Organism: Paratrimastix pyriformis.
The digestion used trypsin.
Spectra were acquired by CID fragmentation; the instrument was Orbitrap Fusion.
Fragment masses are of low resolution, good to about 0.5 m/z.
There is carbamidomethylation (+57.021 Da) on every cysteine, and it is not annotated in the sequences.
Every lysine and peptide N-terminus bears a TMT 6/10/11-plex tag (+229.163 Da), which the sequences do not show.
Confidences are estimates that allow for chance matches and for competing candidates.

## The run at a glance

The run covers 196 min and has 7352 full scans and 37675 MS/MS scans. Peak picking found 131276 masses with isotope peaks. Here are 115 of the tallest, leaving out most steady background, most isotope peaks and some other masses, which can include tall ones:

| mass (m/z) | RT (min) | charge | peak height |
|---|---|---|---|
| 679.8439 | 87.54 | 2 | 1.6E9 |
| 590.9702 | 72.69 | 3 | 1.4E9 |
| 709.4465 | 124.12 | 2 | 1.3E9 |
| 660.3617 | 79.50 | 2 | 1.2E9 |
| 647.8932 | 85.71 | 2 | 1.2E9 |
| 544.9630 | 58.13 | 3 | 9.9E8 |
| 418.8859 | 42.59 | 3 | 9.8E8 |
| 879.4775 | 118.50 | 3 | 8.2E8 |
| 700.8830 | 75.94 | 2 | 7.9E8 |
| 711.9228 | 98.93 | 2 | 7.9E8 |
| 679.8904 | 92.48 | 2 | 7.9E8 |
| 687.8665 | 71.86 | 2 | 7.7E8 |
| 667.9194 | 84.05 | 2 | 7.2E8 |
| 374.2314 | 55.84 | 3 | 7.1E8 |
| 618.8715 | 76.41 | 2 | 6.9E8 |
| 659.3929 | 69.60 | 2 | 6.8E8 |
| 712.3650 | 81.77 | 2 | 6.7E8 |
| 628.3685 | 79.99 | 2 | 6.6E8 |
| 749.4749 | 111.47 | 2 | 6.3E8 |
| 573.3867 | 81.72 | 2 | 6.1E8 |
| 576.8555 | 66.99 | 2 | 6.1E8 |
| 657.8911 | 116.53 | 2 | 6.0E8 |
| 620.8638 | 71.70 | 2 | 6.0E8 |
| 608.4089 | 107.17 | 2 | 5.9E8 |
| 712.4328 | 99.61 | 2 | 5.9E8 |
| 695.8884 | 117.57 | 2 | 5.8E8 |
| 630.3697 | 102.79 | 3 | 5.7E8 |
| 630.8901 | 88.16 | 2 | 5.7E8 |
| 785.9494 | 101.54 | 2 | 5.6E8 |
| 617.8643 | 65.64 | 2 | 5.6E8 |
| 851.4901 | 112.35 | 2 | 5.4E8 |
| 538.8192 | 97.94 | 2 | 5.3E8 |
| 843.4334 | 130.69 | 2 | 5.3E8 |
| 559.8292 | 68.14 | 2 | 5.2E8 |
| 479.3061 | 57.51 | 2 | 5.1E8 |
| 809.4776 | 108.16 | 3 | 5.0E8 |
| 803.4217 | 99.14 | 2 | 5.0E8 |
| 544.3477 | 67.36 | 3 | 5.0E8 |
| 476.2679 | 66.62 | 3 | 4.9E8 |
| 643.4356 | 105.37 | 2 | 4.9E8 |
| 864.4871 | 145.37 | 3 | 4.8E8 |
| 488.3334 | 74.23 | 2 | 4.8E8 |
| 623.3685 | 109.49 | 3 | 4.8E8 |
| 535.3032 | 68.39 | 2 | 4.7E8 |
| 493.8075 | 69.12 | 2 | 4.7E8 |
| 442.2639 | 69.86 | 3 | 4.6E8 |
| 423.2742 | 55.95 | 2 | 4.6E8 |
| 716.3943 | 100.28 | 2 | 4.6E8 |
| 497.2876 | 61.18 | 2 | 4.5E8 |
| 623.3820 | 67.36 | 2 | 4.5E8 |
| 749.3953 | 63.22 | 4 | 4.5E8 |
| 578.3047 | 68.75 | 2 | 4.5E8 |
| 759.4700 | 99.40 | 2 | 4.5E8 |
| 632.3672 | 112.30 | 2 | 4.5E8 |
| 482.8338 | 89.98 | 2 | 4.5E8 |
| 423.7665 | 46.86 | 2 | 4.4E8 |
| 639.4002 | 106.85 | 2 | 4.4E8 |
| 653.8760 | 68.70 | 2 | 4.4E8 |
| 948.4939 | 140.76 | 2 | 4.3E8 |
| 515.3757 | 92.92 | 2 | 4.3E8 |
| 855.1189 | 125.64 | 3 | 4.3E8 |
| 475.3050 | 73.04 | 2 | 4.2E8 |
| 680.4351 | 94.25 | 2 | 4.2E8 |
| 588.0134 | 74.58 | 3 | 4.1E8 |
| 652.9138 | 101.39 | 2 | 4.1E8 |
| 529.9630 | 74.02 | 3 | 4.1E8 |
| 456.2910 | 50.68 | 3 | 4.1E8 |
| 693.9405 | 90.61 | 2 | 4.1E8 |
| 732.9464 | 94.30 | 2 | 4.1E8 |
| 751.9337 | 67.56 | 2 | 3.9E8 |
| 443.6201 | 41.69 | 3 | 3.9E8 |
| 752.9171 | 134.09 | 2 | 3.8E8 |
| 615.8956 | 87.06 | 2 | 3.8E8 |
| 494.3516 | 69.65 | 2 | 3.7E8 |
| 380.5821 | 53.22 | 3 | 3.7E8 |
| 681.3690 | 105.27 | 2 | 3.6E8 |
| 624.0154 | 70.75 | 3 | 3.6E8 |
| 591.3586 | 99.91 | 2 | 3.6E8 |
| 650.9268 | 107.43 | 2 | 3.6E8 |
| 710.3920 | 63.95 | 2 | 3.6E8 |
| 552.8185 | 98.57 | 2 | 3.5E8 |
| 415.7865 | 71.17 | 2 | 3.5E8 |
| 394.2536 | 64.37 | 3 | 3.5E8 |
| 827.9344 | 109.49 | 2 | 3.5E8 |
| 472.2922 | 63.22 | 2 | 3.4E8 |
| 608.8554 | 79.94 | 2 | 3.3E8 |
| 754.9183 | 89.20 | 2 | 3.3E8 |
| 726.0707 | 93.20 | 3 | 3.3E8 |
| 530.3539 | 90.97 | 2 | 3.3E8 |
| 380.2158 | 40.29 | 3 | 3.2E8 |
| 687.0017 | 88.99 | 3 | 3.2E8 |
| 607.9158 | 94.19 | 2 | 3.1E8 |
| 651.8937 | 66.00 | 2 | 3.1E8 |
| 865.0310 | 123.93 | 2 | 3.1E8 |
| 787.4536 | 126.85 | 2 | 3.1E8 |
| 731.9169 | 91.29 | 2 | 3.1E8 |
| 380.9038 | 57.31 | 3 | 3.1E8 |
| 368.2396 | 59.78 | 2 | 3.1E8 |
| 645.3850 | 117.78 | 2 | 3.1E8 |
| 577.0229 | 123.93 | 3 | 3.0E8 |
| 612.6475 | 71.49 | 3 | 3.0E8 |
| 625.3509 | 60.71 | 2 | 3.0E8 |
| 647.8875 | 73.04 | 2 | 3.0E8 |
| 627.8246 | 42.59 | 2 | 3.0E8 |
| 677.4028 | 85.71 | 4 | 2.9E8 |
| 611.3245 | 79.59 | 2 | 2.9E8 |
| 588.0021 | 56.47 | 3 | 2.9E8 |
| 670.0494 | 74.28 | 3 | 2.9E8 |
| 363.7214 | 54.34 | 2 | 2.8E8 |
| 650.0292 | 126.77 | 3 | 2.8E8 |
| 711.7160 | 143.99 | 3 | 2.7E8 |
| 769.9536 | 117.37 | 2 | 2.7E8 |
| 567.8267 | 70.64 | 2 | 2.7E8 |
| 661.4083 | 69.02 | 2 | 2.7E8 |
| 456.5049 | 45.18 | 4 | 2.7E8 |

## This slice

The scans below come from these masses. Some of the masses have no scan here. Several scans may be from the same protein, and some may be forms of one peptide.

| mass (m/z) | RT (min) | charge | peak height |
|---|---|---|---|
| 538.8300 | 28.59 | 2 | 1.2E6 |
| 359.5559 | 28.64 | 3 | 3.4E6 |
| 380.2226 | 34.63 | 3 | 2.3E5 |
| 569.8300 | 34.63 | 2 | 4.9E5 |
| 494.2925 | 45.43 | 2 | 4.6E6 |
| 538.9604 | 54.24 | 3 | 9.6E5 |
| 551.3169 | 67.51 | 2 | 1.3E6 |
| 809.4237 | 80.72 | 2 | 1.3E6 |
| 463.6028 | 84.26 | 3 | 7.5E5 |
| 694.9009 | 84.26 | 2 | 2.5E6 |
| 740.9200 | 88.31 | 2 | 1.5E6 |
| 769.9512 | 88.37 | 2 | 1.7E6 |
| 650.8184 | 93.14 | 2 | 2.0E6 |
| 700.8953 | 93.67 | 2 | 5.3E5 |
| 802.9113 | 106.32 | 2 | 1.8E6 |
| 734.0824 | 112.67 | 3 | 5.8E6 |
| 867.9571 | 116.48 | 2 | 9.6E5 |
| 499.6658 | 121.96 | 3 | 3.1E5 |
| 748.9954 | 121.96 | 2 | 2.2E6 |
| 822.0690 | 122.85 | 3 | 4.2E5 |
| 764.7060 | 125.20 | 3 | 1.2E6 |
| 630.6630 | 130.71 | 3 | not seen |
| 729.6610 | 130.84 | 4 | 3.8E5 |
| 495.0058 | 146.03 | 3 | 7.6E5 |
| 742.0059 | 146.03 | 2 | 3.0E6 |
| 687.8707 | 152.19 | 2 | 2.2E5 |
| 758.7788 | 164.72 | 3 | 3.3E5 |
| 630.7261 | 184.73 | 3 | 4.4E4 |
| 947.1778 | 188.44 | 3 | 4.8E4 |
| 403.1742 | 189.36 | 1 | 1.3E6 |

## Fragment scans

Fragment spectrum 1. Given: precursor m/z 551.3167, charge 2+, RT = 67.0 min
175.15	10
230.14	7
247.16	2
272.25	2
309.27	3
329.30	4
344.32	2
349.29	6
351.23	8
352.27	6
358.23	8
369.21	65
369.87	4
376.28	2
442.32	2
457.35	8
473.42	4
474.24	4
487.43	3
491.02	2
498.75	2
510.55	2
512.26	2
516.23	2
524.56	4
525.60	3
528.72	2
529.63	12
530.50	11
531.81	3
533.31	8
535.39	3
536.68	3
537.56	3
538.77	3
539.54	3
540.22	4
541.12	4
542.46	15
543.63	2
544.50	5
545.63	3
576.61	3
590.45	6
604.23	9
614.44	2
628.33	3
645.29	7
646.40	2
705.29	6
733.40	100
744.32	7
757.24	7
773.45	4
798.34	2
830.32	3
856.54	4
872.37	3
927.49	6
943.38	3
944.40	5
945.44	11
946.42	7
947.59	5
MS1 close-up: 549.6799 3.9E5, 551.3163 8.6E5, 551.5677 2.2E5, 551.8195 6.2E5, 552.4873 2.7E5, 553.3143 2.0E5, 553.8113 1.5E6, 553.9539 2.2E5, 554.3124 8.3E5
Peak labels:
y1	175.15
y2	272.25
y3-H2O	351.23
b1	358.23
y3	369.21
b2	457.35
parent-H2O++	542.46
b3	604.23
y5-NH3	628.33
y5	645.29
y5 isotope	646.40
b4	733.40
y6	744.32
b6	927.49
Proposed peptides:
- QVFEPPR	99%

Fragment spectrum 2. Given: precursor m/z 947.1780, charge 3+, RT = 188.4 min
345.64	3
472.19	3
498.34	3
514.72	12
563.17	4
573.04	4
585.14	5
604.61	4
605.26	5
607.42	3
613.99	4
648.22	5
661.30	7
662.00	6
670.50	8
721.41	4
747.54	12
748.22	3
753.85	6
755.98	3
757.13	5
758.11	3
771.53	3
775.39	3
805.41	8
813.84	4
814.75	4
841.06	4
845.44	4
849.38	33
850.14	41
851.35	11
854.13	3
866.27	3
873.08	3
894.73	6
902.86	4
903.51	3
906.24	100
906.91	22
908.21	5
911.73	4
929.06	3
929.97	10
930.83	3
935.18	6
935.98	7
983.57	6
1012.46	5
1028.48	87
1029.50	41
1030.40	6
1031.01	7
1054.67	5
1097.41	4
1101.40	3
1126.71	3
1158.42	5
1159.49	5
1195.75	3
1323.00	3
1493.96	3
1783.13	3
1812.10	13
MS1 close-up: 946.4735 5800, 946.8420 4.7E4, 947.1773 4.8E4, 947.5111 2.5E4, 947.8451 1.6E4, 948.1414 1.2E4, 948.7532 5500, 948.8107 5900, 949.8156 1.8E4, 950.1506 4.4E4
Peak labels:
y10++	514.72
y6	648.22
b11++	670.50
b13-H2O++	747.54
b14-H2O++ or b14-NH3++	805.41
b15++	849.38
b16++	906.24
b7	983.57
y10	1028.48
y10 isotope	1029.50
b8	1054.67
b13-H2O	1493.96
Proposed peptides:
- DADLLLLAATLTADALPPDAPSAM(ox)AR via the M+1 peak	60%
- another sequence or form	40%

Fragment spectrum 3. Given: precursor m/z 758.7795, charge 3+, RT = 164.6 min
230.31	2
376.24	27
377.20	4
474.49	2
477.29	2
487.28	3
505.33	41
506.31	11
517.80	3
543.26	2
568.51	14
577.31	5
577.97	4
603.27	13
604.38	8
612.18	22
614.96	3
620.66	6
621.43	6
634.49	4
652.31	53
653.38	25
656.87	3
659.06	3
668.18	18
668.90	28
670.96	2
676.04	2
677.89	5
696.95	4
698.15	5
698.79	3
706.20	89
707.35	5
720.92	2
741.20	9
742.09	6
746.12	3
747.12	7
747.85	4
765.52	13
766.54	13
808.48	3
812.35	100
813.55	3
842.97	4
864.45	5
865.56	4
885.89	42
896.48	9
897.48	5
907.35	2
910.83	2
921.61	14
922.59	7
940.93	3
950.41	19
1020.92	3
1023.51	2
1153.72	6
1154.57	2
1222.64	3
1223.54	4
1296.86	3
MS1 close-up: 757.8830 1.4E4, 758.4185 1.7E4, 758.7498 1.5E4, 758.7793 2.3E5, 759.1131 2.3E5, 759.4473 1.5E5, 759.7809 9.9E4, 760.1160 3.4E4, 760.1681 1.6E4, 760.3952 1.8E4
Peak labels:
y1	376.24
y1 isotope	377.20
y2-H2O	487.28
y2	505.33
y2 isotope	506.31
b9-H2O++	568.51
b9++	577.31
b3	603.27
y3	652.31
y3 isotope	653.38
b12++	706.20
y4	765.52
b14++	812.35
y5	864.45
b15++	885.89
b6	896.48
b6 isotope	897.48
y6	921.61
y6 isotope	922.59
b16++	950.41
b9	1153.72
b9 isotope	1154.57
b10-H2O	1222.64
Proposed peptides:
- LMEPPVGSLSLGVIFEK	99%

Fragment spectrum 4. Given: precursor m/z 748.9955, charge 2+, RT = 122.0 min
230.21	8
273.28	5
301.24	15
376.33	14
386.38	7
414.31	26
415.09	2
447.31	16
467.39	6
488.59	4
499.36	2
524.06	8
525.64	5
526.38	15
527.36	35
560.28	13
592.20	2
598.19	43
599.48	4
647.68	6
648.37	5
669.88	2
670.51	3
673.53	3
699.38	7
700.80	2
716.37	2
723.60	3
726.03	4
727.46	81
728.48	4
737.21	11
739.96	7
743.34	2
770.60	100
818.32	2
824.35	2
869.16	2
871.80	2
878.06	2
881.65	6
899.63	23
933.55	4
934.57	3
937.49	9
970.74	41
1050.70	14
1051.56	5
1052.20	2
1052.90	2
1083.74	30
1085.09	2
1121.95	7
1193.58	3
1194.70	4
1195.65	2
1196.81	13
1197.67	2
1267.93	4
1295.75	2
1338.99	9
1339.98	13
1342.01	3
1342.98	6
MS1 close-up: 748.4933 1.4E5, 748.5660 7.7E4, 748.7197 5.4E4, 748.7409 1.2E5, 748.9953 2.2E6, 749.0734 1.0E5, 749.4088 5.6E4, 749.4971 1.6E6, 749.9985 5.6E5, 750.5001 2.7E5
Peak labels:
a1	273.28
b1	301.24
y1	376.33
a2	386.38
b2	414.31
y2	447.31
a3	499.36
b3	527.36
y3	560.28
y4	673.53
b5	727.46
b5 isotope	728.48
y5	770.60
y6-H2O	881.65
y6	899.63
b7	937.49
y7	970.74
b8	1050.70
b8 isotope	1051.56
y8	1083.74
y9	1196.81
y9 isotope	1197.67
Proposed peptides:
- AILAEPLLAK	99%

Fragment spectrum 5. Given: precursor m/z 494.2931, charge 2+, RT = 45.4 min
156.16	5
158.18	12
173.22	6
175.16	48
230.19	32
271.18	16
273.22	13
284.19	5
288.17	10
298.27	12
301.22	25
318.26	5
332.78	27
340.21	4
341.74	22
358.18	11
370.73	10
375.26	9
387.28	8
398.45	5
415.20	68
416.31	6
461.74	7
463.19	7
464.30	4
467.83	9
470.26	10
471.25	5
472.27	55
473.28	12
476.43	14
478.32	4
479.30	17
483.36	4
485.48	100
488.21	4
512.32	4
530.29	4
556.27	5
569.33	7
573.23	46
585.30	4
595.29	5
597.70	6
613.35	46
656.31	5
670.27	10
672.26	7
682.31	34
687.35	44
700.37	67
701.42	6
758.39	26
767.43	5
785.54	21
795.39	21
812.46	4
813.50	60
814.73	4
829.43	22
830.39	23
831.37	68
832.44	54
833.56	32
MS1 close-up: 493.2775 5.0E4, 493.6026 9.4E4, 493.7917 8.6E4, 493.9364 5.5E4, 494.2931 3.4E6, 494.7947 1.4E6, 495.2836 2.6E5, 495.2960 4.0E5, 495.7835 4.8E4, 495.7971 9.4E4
Peak labels:
y1-NH3	158.18
y1	175.16
y2-NH3	271.18
a1	273.22
y2	288.17
b1	301.22
y3-NH3	358.18
y3	375.26
a2	387.28
b2	415.20
b2 isotope	416.31
y4	476.43
parent-H2O++	485.48
b3	512.32
y5-NH3	556.27
y5	573.23
b4-H2O	595.29
b4	613.35
y6-NH3	670.27
y6	687.35
b5	700.37
b5 isotope	701.42
b6-H2O	795.39
b6	813.50
Proposed peptides:
- ANPTSLR	99%

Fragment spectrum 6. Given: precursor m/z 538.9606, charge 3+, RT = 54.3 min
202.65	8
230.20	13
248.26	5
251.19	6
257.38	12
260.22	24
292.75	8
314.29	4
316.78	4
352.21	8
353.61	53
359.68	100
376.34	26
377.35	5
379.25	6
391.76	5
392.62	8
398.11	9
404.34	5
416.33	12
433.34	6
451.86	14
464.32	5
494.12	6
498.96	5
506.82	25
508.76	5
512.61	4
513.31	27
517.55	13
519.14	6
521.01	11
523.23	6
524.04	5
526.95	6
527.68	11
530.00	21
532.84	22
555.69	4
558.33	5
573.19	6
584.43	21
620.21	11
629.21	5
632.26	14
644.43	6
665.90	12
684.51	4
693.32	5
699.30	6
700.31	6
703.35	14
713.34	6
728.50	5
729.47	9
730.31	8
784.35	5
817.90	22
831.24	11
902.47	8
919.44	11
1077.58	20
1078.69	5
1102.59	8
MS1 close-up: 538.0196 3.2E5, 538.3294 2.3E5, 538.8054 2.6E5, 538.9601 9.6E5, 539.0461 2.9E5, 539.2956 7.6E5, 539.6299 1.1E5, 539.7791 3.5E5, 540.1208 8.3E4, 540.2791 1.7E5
Peak labels:
y2++	257.38
b2++	260.22
y3++	292.75
y1	376.34
y1 isotope	377.35
y5++	392.62
b5++	416.33
b6++	451.86
y2	513.31
b2	519.14
y3	584.43
b3	632.26
b4	703.35
y4	713.34
y5	784.35
b5	831.24
b6	902.47
b8	1102.59
Proposed peptides:
- ECLAQAEAHK	99%

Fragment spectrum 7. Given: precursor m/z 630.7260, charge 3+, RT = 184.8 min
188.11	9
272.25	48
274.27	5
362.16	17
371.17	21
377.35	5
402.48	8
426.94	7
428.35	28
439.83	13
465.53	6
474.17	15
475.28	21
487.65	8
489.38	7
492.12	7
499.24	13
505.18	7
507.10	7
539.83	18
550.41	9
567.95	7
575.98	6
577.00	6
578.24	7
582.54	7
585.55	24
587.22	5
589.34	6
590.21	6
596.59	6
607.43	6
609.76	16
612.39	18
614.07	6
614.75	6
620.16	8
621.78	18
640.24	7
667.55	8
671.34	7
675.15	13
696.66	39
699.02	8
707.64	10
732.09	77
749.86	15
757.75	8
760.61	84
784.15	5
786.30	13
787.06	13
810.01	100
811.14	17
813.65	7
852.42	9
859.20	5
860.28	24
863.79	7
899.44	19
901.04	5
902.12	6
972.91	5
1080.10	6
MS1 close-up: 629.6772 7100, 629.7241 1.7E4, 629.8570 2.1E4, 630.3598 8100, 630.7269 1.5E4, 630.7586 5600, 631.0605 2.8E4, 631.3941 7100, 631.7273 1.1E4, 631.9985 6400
Peak labels:
y2	272.25
y3	371.17
y4 or a2	428.35
b6++	439.83
y5	499.24
y10++	507.10
b8++	539.83
b9++	596.59
y12++	620.16
b11++	696.66
b12++	732.09
b13++	760.61
b14++	810.01
Proposed peptides:
- LLPVILAELEAAGVPR	90%

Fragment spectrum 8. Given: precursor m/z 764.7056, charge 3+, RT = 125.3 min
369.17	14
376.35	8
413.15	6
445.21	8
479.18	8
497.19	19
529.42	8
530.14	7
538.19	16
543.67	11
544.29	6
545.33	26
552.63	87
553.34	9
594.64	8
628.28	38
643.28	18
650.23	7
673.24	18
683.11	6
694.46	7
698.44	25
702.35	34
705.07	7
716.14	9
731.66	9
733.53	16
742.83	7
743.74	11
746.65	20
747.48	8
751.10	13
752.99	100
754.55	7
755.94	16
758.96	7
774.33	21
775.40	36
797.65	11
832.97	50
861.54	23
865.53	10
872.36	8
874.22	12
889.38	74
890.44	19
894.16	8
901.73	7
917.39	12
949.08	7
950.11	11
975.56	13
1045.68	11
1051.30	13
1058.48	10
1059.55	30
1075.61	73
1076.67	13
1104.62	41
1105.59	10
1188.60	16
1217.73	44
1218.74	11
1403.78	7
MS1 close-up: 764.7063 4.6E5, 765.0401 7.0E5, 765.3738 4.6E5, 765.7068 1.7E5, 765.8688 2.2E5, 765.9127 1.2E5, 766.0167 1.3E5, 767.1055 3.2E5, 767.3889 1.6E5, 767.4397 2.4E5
Peak labels:
y3	369.17
y7++	445.21
y4-H2O	479.18
y4	497.19
y8-H2O++	529.42
y8++	538.19
b3	545.33
b8++	552.63
y9++	594.64
y5	628.28
y10-H2O++	650.23
b4	673.24
b10++	702.35
parent-H2O+++	758.96
b5	774.33
y6	775.40
b12++	832.97
b6	861.54
y14-H2O++	865.53
y7-NH3	872.36
y14++	874.22
y7	889.38
y7 isotope	890.44
b7	975.56
y8-NH3	1058.48
b16++	1059.55
y8	1075.61
y8 isotope	1076.67
b8	1104.62
b8 isotope	1105.59
y9	1188.60
b9	1217.73
b9 isotope	1218.74
b10	1403.78
Proposed peptides:
- SLDQTSNELWNFMQGHR	99%

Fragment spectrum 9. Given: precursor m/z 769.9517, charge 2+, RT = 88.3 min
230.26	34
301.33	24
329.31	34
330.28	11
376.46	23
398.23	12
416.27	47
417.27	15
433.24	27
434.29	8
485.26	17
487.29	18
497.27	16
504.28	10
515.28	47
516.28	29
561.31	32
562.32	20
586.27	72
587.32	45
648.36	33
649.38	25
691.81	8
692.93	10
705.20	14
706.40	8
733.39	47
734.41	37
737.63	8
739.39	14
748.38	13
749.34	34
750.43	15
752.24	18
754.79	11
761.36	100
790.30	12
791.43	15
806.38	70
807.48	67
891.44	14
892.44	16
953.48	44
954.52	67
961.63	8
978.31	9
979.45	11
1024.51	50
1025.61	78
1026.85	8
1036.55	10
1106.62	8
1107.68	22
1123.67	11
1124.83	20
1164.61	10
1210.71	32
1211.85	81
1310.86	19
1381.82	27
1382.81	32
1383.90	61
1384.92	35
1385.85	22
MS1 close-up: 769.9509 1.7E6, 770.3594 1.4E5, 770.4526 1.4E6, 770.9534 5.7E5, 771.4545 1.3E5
Peak labels:
a1	301.33
b1	329.31
b2-H2O	398.23
b2	416.27
b2 isotope	417.27
y2	433.24
y2 isotope	434.29
a3 or y3-NH3	487.29
b3-H2O	497.27
y3	504.28
b3	515.28
y4	561.31
b4	586.27
y5	648.36
b5	733.39
y6	749.34
y6 isotope	750.43
parent-H2O++	761.36
b6	790.30
y7	806.38
b7	891.44
y8	953.48
y9	1024.51
y10	1123.67
y11	1210.71
Proposed peptides:
- VSVAFGTSGAGK	99%

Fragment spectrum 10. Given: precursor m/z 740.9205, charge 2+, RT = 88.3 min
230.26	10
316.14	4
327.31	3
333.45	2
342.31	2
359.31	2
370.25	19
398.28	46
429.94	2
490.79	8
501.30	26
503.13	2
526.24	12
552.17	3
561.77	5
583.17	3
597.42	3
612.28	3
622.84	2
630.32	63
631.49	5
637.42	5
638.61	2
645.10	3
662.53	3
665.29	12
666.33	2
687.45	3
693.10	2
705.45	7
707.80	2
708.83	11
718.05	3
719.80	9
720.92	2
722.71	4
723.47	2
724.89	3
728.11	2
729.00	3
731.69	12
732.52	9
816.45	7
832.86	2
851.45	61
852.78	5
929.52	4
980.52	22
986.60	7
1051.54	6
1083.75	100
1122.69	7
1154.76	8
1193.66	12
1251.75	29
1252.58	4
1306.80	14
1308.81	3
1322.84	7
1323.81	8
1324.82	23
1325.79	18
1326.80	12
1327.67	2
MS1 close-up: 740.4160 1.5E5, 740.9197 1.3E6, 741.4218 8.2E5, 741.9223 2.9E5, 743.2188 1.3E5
Peak labels:
b1	327.31
y3-NH3	342.31
y3	359.31
a2	370.25
b2	398.28
y5	501.30
y6-H2O	612.28
y6	630.32
y6 isotope	631.49
a5	637.42
b5	665.29
b5 isotope	666.33
parent-H2O++	731.69
y8	816.45
b7	851.45
y9	929.52
b8	980.52
y10	986.60
b9	1051.54
y11	1083.75
b10	1122.69
y12	1154.76
b11	1193.66
b12	1306.80
Proposed peptides:
- PAPGLADEAAAIR	99%

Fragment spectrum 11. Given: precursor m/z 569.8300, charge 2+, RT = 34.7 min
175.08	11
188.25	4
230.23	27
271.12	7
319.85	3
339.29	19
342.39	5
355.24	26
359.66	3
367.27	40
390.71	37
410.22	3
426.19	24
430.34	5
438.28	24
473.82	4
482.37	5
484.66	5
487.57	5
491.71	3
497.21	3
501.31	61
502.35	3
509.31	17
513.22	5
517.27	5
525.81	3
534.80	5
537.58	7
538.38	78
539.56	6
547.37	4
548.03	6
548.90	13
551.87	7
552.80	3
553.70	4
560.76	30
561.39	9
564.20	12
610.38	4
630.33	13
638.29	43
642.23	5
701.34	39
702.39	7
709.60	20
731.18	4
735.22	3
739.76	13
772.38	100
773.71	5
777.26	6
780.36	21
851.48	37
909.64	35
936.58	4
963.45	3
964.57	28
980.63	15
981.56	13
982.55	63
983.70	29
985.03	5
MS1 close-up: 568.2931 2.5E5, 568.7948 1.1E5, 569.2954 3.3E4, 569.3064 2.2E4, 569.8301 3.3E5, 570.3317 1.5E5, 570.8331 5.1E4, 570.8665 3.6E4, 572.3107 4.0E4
Peak labels:
y1	175.08
y2-NH3	271.12
a1	339.29
b5++	355.24
b1	367.27
b6++	390.71
a2	410.22
b7++	426.19
y4	430.34
b2	438.28
y5	501.31
y5 isotope	502.35
b3	509.31
parent-H2O++	560.76
a4	610.38
y6	630.33
b4	638.29
y7	701.34
y7 isotope	702.39
y8	772.38
b6	780.36
b7	851.48
a8	936.58
b8	964.57
Proposed peptides:
- HAAEAAALR	99%

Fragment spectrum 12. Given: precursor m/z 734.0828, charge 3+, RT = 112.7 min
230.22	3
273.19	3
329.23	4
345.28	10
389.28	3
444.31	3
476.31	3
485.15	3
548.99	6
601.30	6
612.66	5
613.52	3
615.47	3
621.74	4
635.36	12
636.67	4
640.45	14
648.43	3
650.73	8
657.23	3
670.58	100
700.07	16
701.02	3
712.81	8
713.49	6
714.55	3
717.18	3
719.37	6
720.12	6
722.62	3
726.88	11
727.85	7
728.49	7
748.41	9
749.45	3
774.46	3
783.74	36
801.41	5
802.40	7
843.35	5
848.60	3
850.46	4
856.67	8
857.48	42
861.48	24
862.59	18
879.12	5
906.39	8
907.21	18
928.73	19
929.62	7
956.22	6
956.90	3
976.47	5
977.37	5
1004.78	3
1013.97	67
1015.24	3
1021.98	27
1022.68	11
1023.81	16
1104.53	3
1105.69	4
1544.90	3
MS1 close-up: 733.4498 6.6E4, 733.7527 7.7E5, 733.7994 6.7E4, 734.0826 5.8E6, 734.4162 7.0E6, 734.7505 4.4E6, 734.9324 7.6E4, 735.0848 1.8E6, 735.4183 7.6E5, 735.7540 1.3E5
Peak labels:
y2-NH3	273.19
b4++	329.23
b1	345.28
y3	389.28
b2	444.31
b8++	548.99
y5	635.36
b4-NH3	640.45
b4	657.23
b10++	670.58
b11++	726.88
y6	748.41
y6 isotope	749.45
b12-H2O++	774.46
b12++	783.74
b13++	857.48
y7	861.48
y15++	879.12
b14++	906.39
y16++	928.73
b15++	956.22
y8	976.47
b16++	1013.97
y9	1104.53
Proposed peptides:
- DVGRPITQQDIIFVVDR	99%

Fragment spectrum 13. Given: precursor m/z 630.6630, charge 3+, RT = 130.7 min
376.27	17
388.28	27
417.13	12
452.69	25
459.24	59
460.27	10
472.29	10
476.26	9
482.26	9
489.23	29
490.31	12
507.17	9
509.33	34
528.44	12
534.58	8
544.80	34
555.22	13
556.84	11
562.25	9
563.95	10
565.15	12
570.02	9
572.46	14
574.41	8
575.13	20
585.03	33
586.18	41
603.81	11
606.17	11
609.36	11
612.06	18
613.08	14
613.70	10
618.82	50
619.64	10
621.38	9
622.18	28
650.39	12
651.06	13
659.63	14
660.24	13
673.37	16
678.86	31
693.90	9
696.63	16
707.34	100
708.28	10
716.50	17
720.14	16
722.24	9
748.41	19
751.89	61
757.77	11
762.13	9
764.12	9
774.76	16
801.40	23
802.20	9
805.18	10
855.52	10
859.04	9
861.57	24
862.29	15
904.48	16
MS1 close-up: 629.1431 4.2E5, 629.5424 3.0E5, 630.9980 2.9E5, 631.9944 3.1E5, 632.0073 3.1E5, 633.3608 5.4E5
Peak labels:
y3	388.28
y4	459.24
y4 isotope	460.27
b7++	544.80
y5	572.46
b8++	609.36
y6	673.37
b10-H2O++	707.34
b10++	716.50
b11++	751.89
b12++	801.40
b5	904.48
Proposed peptides:
- ECWQALAETLAVNR	90%

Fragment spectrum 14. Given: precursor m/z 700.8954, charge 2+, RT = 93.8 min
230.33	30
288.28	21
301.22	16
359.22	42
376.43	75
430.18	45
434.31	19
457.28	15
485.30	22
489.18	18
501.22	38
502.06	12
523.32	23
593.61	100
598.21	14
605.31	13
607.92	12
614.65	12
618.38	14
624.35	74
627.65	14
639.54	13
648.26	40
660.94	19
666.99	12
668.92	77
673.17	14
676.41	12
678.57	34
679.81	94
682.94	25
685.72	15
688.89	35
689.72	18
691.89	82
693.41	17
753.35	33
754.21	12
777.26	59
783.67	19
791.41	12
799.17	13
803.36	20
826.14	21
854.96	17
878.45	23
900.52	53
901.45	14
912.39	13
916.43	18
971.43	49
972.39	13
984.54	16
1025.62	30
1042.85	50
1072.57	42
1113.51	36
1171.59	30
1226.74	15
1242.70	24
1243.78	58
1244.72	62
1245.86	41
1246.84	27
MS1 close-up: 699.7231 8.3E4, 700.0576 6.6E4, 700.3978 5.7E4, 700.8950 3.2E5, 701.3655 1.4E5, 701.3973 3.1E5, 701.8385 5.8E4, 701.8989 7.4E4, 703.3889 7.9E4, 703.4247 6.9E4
Peak labels:
y2	288.28
y3	359.22
y4 or b2	430.18
b3	501.22
b3 isotope	502.06
parent-H2O++	691.89
y8	900.52
y8 isotope	901.45
y9	971.43
y9 isotope	972.39
b9	1113.51
b10	1226.74
Proposed peptides:
- EAAQGREAALR	95%

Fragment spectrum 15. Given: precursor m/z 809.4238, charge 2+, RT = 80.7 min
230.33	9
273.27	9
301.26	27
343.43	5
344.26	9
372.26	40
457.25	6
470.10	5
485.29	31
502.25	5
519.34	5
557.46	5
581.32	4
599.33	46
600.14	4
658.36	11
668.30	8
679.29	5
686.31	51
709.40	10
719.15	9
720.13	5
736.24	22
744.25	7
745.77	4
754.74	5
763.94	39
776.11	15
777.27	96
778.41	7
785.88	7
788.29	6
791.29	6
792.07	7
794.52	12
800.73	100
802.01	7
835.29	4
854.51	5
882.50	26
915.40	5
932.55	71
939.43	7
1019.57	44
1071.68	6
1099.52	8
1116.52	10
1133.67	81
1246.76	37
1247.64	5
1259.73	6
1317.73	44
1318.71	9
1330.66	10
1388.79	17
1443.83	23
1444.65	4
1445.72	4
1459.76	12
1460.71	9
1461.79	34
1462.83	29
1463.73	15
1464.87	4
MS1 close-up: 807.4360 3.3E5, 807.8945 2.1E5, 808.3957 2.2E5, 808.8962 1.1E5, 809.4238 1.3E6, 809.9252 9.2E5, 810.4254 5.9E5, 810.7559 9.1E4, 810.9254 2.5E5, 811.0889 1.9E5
Peak labels:
a1	273.27
b1	301.26
a2	344.26
b2	372.26
a3	457.25
b3	485.29
y4-NH3	502.25
y4	519.34
b4-H2O	581.32
b4	599.33
b4 isotope	600.14
a5	658.36
b5-H2O	668.30
y5	679.29
b5	686.31
y6	736.24
parent-H2O++	800.73
y7	835.29
a7	854.51
b7	882.50
y8-NH3	915.40
y8	932.55
b8	939.43
y9	1019.57
a9	1071.68
b9	1099.52
y10-NH3	1116.52
y10	1133.67
y11	1246.76
y11 isotope	1247.64
b10	1259.73
y12	1317.73
y12 isotope	1318.71
b11	1330.66
b12	1443.83
b12 isotope	1444.65
Proposed peptides:
- AALNSPVGCCALR	99%

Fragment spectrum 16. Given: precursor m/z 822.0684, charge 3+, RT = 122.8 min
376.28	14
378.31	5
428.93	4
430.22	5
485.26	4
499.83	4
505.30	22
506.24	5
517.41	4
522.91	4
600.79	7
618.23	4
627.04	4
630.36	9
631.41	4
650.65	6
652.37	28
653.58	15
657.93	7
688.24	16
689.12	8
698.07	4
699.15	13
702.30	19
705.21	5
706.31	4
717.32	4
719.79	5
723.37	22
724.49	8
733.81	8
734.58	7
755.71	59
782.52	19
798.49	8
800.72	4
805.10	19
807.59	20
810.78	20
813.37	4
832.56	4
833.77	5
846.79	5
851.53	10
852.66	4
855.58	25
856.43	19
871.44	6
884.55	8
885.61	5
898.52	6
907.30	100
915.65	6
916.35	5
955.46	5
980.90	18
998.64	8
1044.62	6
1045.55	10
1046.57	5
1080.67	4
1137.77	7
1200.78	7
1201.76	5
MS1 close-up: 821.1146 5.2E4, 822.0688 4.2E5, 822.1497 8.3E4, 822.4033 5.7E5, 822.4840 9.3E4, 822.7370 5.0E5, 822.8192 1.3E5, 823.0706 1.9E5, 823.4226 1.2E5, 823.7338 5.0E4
Peak labels:
y1	376.28
b2	430.22
y2	505.30
y2 isotope	506.24
b3	517.41
b9++	618.23
b4	630.36
b4 isotope	631.41
y3	652.37
b5	717.32
y4	723.37
y4 isotope	724.49
b11++	733.81
b12++	807.59
b6	832.56
y5	851.53
y5 isotope	852.66
b13++	871.44
b14++	907.30
b15++	980.90
y6	998.64
Proposed peptides:
- SISLSDCQDCAFQAFEK	99%

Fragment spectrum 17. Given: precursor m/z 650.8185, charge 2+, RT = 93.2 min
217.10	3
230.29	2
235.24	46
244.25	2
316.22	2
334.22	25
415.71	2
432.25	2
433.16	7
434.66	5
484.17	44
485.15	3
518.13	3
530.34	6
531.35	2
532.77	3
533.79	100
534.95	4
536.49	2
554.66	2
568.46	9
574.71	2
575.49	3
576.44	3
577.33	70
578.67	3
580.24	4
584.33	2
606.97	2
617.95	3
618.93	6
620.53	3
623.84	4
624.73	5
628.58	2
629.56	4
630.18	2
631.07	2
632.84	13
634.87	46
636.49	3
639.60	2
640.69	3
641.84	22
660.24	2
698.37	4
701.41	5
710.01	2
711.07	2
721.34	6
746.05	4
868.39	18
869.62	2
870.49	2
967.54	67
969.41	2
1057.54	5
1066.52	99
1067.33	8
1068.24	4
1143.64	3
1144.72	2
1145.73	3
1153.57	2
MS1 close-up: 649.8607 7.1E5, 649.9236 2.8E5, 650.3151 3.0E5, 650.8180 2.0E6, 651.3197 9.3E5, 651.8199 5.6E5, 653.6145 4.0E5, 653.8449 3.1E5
Peak labels:
y2-H2O	217.10
y2	235.24
y3-H2O	316.22
y3	334.22
y4	433.16
y5	580.24
parent-H2O++	641.84
b4	721.34
b5	868.39
b6	967.54
b7	1066.52
b7 isotope	1067.33
b8	1153.57
Proposed peptides:
- M(ox)ETNFVVSE	99%

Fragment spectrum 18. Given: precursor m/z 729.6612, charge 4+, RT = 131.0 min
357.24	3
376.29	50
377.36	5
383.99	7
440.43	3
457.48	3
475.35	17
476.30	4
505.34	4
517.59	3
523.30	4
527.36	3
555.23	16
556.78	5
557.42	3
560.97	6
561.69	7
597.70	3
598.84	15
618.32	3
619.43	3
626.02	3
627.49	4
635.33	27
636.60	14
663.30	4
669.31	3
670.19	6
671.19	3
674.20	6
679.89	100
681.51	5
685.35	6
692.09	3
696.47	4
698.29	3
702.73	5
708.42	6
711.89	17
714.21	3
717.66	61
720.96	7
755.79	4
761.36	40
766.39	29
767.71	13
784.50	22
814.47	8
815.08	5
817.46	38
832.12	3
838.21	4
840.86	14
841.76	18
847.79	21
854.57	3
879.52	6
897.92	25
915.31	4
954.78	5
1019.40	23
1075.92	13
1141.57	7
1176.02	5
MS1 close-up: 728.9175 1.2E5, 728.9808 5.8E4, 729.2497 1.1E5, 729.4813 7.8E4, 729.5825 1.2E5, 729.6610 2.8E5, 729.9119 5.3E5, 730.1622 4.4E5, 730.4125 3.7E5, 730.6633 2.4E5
Peak labels:
y1	376.29
y1 isotope	377.36
y2	475.35
y2 isotope	476.30
y3	635.33
y4	766.39
b10++	784.50
b11++	840.86
y5	879.52
b12++	897.92
b13++	954.78
b14++	1019.40
b15++	1075.92
Proposed peptides:
- KTPEPTPQETILNEIMCVK	99%

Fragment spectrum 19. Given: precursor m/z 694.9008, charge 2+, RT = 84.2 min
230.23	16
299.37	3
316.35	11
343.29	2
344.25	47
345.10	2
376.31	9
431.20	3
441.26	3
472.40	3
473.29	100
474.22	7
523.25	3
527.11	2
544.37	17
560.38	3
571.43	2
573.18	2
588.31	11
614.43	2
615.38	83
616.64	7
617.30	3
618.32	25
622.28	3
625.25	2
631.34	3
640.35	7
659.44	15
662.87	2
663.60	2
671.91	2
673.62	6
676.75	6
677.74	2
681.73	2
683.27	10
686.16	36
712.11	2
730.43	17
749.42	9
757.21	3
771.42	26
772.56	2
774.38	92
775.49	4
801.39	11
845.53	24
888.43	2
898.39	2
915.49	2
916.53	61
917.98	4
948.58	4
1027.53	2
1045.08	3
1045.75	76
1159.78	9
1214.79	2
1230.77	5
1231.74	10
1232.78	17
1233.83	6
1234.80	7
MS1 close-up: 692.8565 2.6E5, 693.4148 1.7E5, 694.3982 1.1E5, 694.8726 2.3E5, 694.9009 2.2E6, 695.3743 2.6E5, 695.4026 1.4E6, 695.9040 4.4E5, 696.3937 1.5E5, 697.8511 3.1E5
Peak labels:
a1	316.35
b1	344.25
y1	376.31
b2	441.26
y2	473.29
y2 isotope	474.22
y8++	523.25
y3	544.37
a3	560.38
b3	588.31
y4	615.38
a4	631.34
b4	659.44
parent-H2O++	686.16
y5	730.43
b5	774.38
b5 isotope	775.49
y6	801.39
b6	845.53
b7-H2O	898.39
b7	916.53
y7	948.58
y8-H2O	1027.53
y8	1045.75
Proposed peptides:
- NPFADAAPK	99%

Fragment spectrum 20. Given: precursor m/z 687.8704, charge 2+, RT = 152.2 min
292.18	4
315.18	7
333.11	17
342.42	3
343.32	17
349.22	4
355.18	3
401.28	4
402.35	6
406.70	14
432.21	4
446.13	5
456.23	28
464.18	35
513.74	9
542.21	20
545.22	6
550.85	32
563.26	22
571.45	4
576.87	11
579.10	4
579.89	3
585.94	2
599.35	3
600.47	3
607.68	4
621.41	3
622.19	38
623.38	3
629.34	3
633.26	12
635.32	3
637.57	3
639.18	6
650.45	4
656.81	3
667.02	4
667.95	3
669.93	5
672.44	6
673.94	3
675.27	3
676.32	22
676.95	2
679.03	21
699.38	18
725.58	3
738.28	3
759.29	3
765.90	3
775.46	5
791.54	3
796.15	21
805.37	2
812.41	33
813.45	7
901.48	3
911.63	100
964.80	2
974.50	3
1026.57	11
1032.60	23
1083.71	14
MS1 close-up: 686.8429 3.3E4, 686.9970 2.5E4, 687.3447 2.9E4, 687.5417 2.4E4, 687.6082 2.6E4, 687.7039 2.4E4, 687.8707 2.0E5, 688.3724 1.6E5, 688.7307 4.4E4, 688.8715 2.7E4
Peak labels:
y2	292.18
a1	315.18
b1	343.32
y3	349.22
y4-H2O	446.13
y4	464.18
y5-H2O	545.22
y5	563.26
y6	676.32
parent-H2O++	679.03
b4	699.38
y7	775.46
b5	812.41
b5 isotope	813.45
b6	911.63
b7	1026.57
y9	1032.60
b8	1083.71
Proposed peptides:
- LPCVLVDGCL	99%

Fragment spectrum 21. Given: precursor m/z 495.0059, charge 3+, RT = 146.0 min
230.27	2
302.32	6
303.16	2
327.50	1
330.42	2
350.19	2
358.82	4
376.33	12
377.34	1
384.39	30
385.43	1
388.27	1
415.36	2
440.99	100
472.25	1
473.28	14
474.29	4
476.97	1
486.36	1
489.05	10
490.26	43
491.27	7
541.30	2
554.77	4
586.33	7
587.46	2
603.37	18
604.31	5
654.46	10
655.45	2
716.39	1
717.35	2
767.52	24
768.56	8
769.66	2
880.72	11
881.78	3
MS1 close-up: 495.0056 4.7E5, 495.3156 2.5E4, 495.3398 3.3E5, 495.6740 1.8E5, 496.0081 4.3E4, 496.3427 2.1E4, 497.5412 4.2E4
Peak labels:
y3++	302.32
y4++	358.82
y1	376.33
y1 isotope	377.34
b5++	384.39
b6++	440.99
y2-NH3	473.28
y2-NH3 isotope	474.29
y2	490.26
y2 isotope	491.27
b3	541.30
y3-NH3	586.33
y3-NH3 isotope	587.46
y3	603.37
y3 isotope	604.31
b4	654.46
b4 isotope	655.45
b5	767.52
b5 isotope	768.56
b6	880.72
b6 isotope	881.78
Proposed peptides:
- TPLLLLLNK	99%

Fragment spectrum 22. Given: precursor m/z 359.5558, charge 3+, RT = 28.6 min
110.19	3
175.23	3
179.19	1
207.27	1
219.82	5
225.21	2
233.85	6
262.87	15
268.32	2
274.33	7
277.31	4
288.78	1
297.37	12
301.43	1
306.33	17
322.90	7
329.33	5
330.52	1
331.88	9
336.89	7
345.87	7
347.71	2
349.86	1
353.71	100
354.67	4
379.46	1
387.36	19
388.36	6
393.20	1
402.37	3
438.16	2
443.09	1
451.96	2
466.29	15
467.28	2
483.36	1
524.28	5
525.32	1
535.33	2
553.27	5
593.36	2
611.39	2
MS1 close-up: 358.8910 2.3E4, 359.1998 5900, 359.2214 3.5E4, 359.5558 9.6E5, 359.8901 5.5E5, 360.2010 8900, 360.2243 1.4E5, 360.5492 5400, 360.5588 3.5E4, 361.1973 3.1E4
Peak labels:
y1	175.23
y4++	233.85
b4-H2O++ or y6++	297.37
b4++	306.33
parent-H2O+++	353.71
y4	466.29
y4 isotope	467.28
b4-H2O	593.36
Proposed peptides:
- RPAGPPPR	95%

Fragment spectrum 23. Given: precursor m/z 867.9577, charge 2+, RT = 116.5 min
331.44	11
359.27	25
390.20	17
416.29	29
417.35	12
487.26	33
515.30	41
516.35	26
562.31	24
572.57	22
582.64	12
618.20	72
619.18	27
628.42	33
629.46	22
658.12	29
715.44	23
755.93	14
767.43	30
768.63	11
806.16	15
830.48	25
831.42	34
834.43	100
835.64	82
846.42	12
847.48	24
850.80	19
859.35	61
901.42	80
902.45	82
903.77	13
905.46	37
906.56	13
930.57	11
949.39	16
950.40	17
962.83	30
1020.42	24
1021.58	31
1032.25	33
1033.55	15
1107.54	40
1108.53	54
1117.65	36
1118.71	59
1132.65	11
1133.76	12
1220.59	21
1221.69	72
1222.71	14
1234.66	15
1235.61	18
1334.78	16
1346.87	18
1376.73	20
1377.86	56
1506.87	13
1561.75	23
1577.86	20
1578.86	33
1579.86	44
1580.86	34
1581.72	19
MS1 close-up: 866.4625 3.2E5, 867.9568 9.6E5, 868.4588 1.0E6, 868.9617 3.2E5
Peak labels:
b1	359.27
b2	416.29
a3	487.26
b3	515.30
b4	628.42
b5	715.44
y8	834.43
b7	901.42
y9	949.39
y10	1020.42
y11	1107.54
y12	1220.59
b10	1234.66
y14	1376.73
Proposed peptides:
- EGVLSADMMAVGVAR	99%

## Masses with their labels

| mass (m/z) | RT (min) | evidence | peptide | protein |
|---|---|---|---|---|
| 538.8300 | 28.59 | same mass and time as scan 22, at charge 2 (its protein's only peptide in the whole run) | RPAGPPPR | EGF-like domain-containing protein (A0ABQ8UZL0) (rests on one peptide) |
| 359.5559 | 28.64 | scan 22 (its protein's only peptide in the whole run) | RPAGPPPR | EGF-like domain-containing protein (A0ABQ8UZL0) (rests on one peptide) |
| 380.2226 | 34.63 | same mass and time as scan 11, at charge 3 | HAAEAAALR | Nucleoprotein TPR (A0ABQ8UKC9) |
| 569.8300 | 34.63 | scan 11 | HAAEAAALR | Nucleoprotein TPR (A0ABQ8UKC9) |
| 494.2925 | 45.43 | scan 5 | ANPTSLR | RanBD1 domain-containing protein (A0ABQ8UEI1) |
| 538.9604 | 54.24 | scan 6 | ECLAQAEAHK | Nucleoprotein TPR (A0ABQ8UKC9) |
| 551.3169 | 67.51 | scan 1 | QVFEPPR | diphthine methyl ester synthase (A0ABQ8UQ52) |
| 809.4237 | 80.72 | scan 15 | AALNSPVGCCALR | Nickel-dependent lactate racemase (A0ABQ8UAL0) |
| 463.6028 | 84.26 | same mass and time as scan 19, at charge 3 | NPFADAAPK | RanBD1 domain-containing protein (A0ABQ8UEI1) |
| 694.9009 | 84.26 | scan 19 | NPFADAAPK | RanBD1 domain-containing protein (A0ABQ8UEI1) |
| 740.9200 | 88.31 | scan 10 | PAPGLADEAAAIR | Nickel-dependent lactate racemase (A0ABQ8UAL0) |
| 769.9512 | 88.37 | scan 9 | VSVAFGTSGAGK | Uncharacterized protein (A0ABQ8U5S0) |
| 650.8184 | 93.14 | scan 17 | M(ox)ETNFVVSE | Adenylyl cyclase-associated protein (A0ABQ8UH99) |
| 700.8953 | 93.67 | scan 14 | EAAQGREAALR | Nucleoprotein TPR (A0ABQ8UKC9) |
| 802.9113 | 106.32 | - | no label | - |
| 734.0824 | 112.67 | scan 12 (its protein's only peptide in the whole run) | DVGRPITQQDIIFVVDR | von Willebrand factor type A domain protein (A0ABQ8UZ18) (rests on one peptide) |
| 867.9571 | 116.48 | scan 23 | EGVLSADMMAVGVAR | diphthine methyl ester synthase (A0ABQ8UQ52) |
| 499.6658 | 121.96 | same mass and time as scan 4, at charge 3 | AILAEPLLAK | Small GTP-binding protein domain (A0ABQ8UJA3) |
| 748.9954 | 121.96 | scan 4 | AILAEPLLAK | Small GTP-binding protein domain (A0ABQ8UJA3) |
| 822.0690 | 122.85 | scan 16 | SISLSDCQDCAFQAFEK | Adenylyl cyclase-associated protein (A0ABQ8UH99) |
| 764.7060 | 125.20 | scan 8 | SLDQTSNELWNFMQGHR | Uncharacterized protein (A0ABQ8U5S0) |
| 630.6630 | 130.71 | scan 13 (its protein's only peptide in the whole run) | ECWQALAETLAVNR | NOD3 protein (A0ABQ8UC35) (rests on one peptide) |
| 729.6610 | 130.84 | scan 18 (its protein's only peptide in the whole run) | KTPEPTPQETILNEIMCVK | ELMO domain-containing protein (A0ABQ8UQX8) (rests on one peptide) |
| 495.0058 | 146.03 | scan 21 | TPLLLLLNK | Small GTP-binding protein domain (A0ABQ8UJA3) |
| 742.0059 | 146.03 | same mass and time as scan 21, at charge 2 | TPLLLLLNK | Small GTP-binding protein domain (A0ABQ8UJA3) |
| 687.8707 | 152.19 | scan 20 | LPCVLVDGCL | Adenylyl cyclase-associated protein (A0ABQ8UH99) |
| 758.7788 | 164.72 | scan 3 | LMEPPVGSLSLGVIFEK | Uncharacterized protein (A0ABQ8U5S0) |
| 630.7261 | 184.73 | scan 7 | LLPVILAELEAAGVPR | Nickel-dependent lactate racemase (A0ABQ8UAL0) |
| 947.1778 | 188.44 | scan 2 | DADLLLLAATLTADALPPDAPSAM(ox)AR via the M+1 peak (uncertain) | Uncharacterized protein (A0ABQ8U5S0), if the peptide is right |
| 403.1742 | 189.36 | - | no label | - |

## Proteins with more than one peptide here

- Scans 1 and 23: 2 peptides of diphthine methyl ester synthase (PAPYR_3446, A0ABQ8UQ52). These scans cover residues 181-187 and 207-221 of its 290 residues.
- Scans 3, 8 and 9: 3 peptides of Uncharacterized protein (PAPYR_10519, A0ABQ8U5S0). These scans cover residues 91-119 and 417-433 of its 740 residues. Scan 2 may belong here too.
- Scans 4 and 21: 2 peptides of Small GTP-binding protein domain (PAPYR_4866, A0ABQ8UJA3). These scans cover residues 248-266 of its 320 residues.
- Scans 5 and 19: 2 peptides of RanBD1 domain-containing protein (PAPYR_7773, A0ABQ8UEI1). These scans cover residues 136-144 and 416-422 of its 474 residues.
- Scans 6, 11 and 14: 3 peptides of Nucleoprotein TPR (PAPYR_4421, A0ABQ8UKC9). These scans cover residues 187-195, 974-983 and 1009-1019 of its 2478 residues.
- Scans 7, 10 and 15: 3 peptides of Nickel-dependent lactate racemase (PAPYR_8454, A0ABQ8UAL0). These scans cover residues 31-56 and 81-96 of its 452 residues.
- Scans 16, 17 and 20: 3 peptides of Adenylyl cyclase-associated protein (PAPYR_7821, A0ABQ8UH99). These scans cover residues 51-77 and 132-140 of its 140 residues.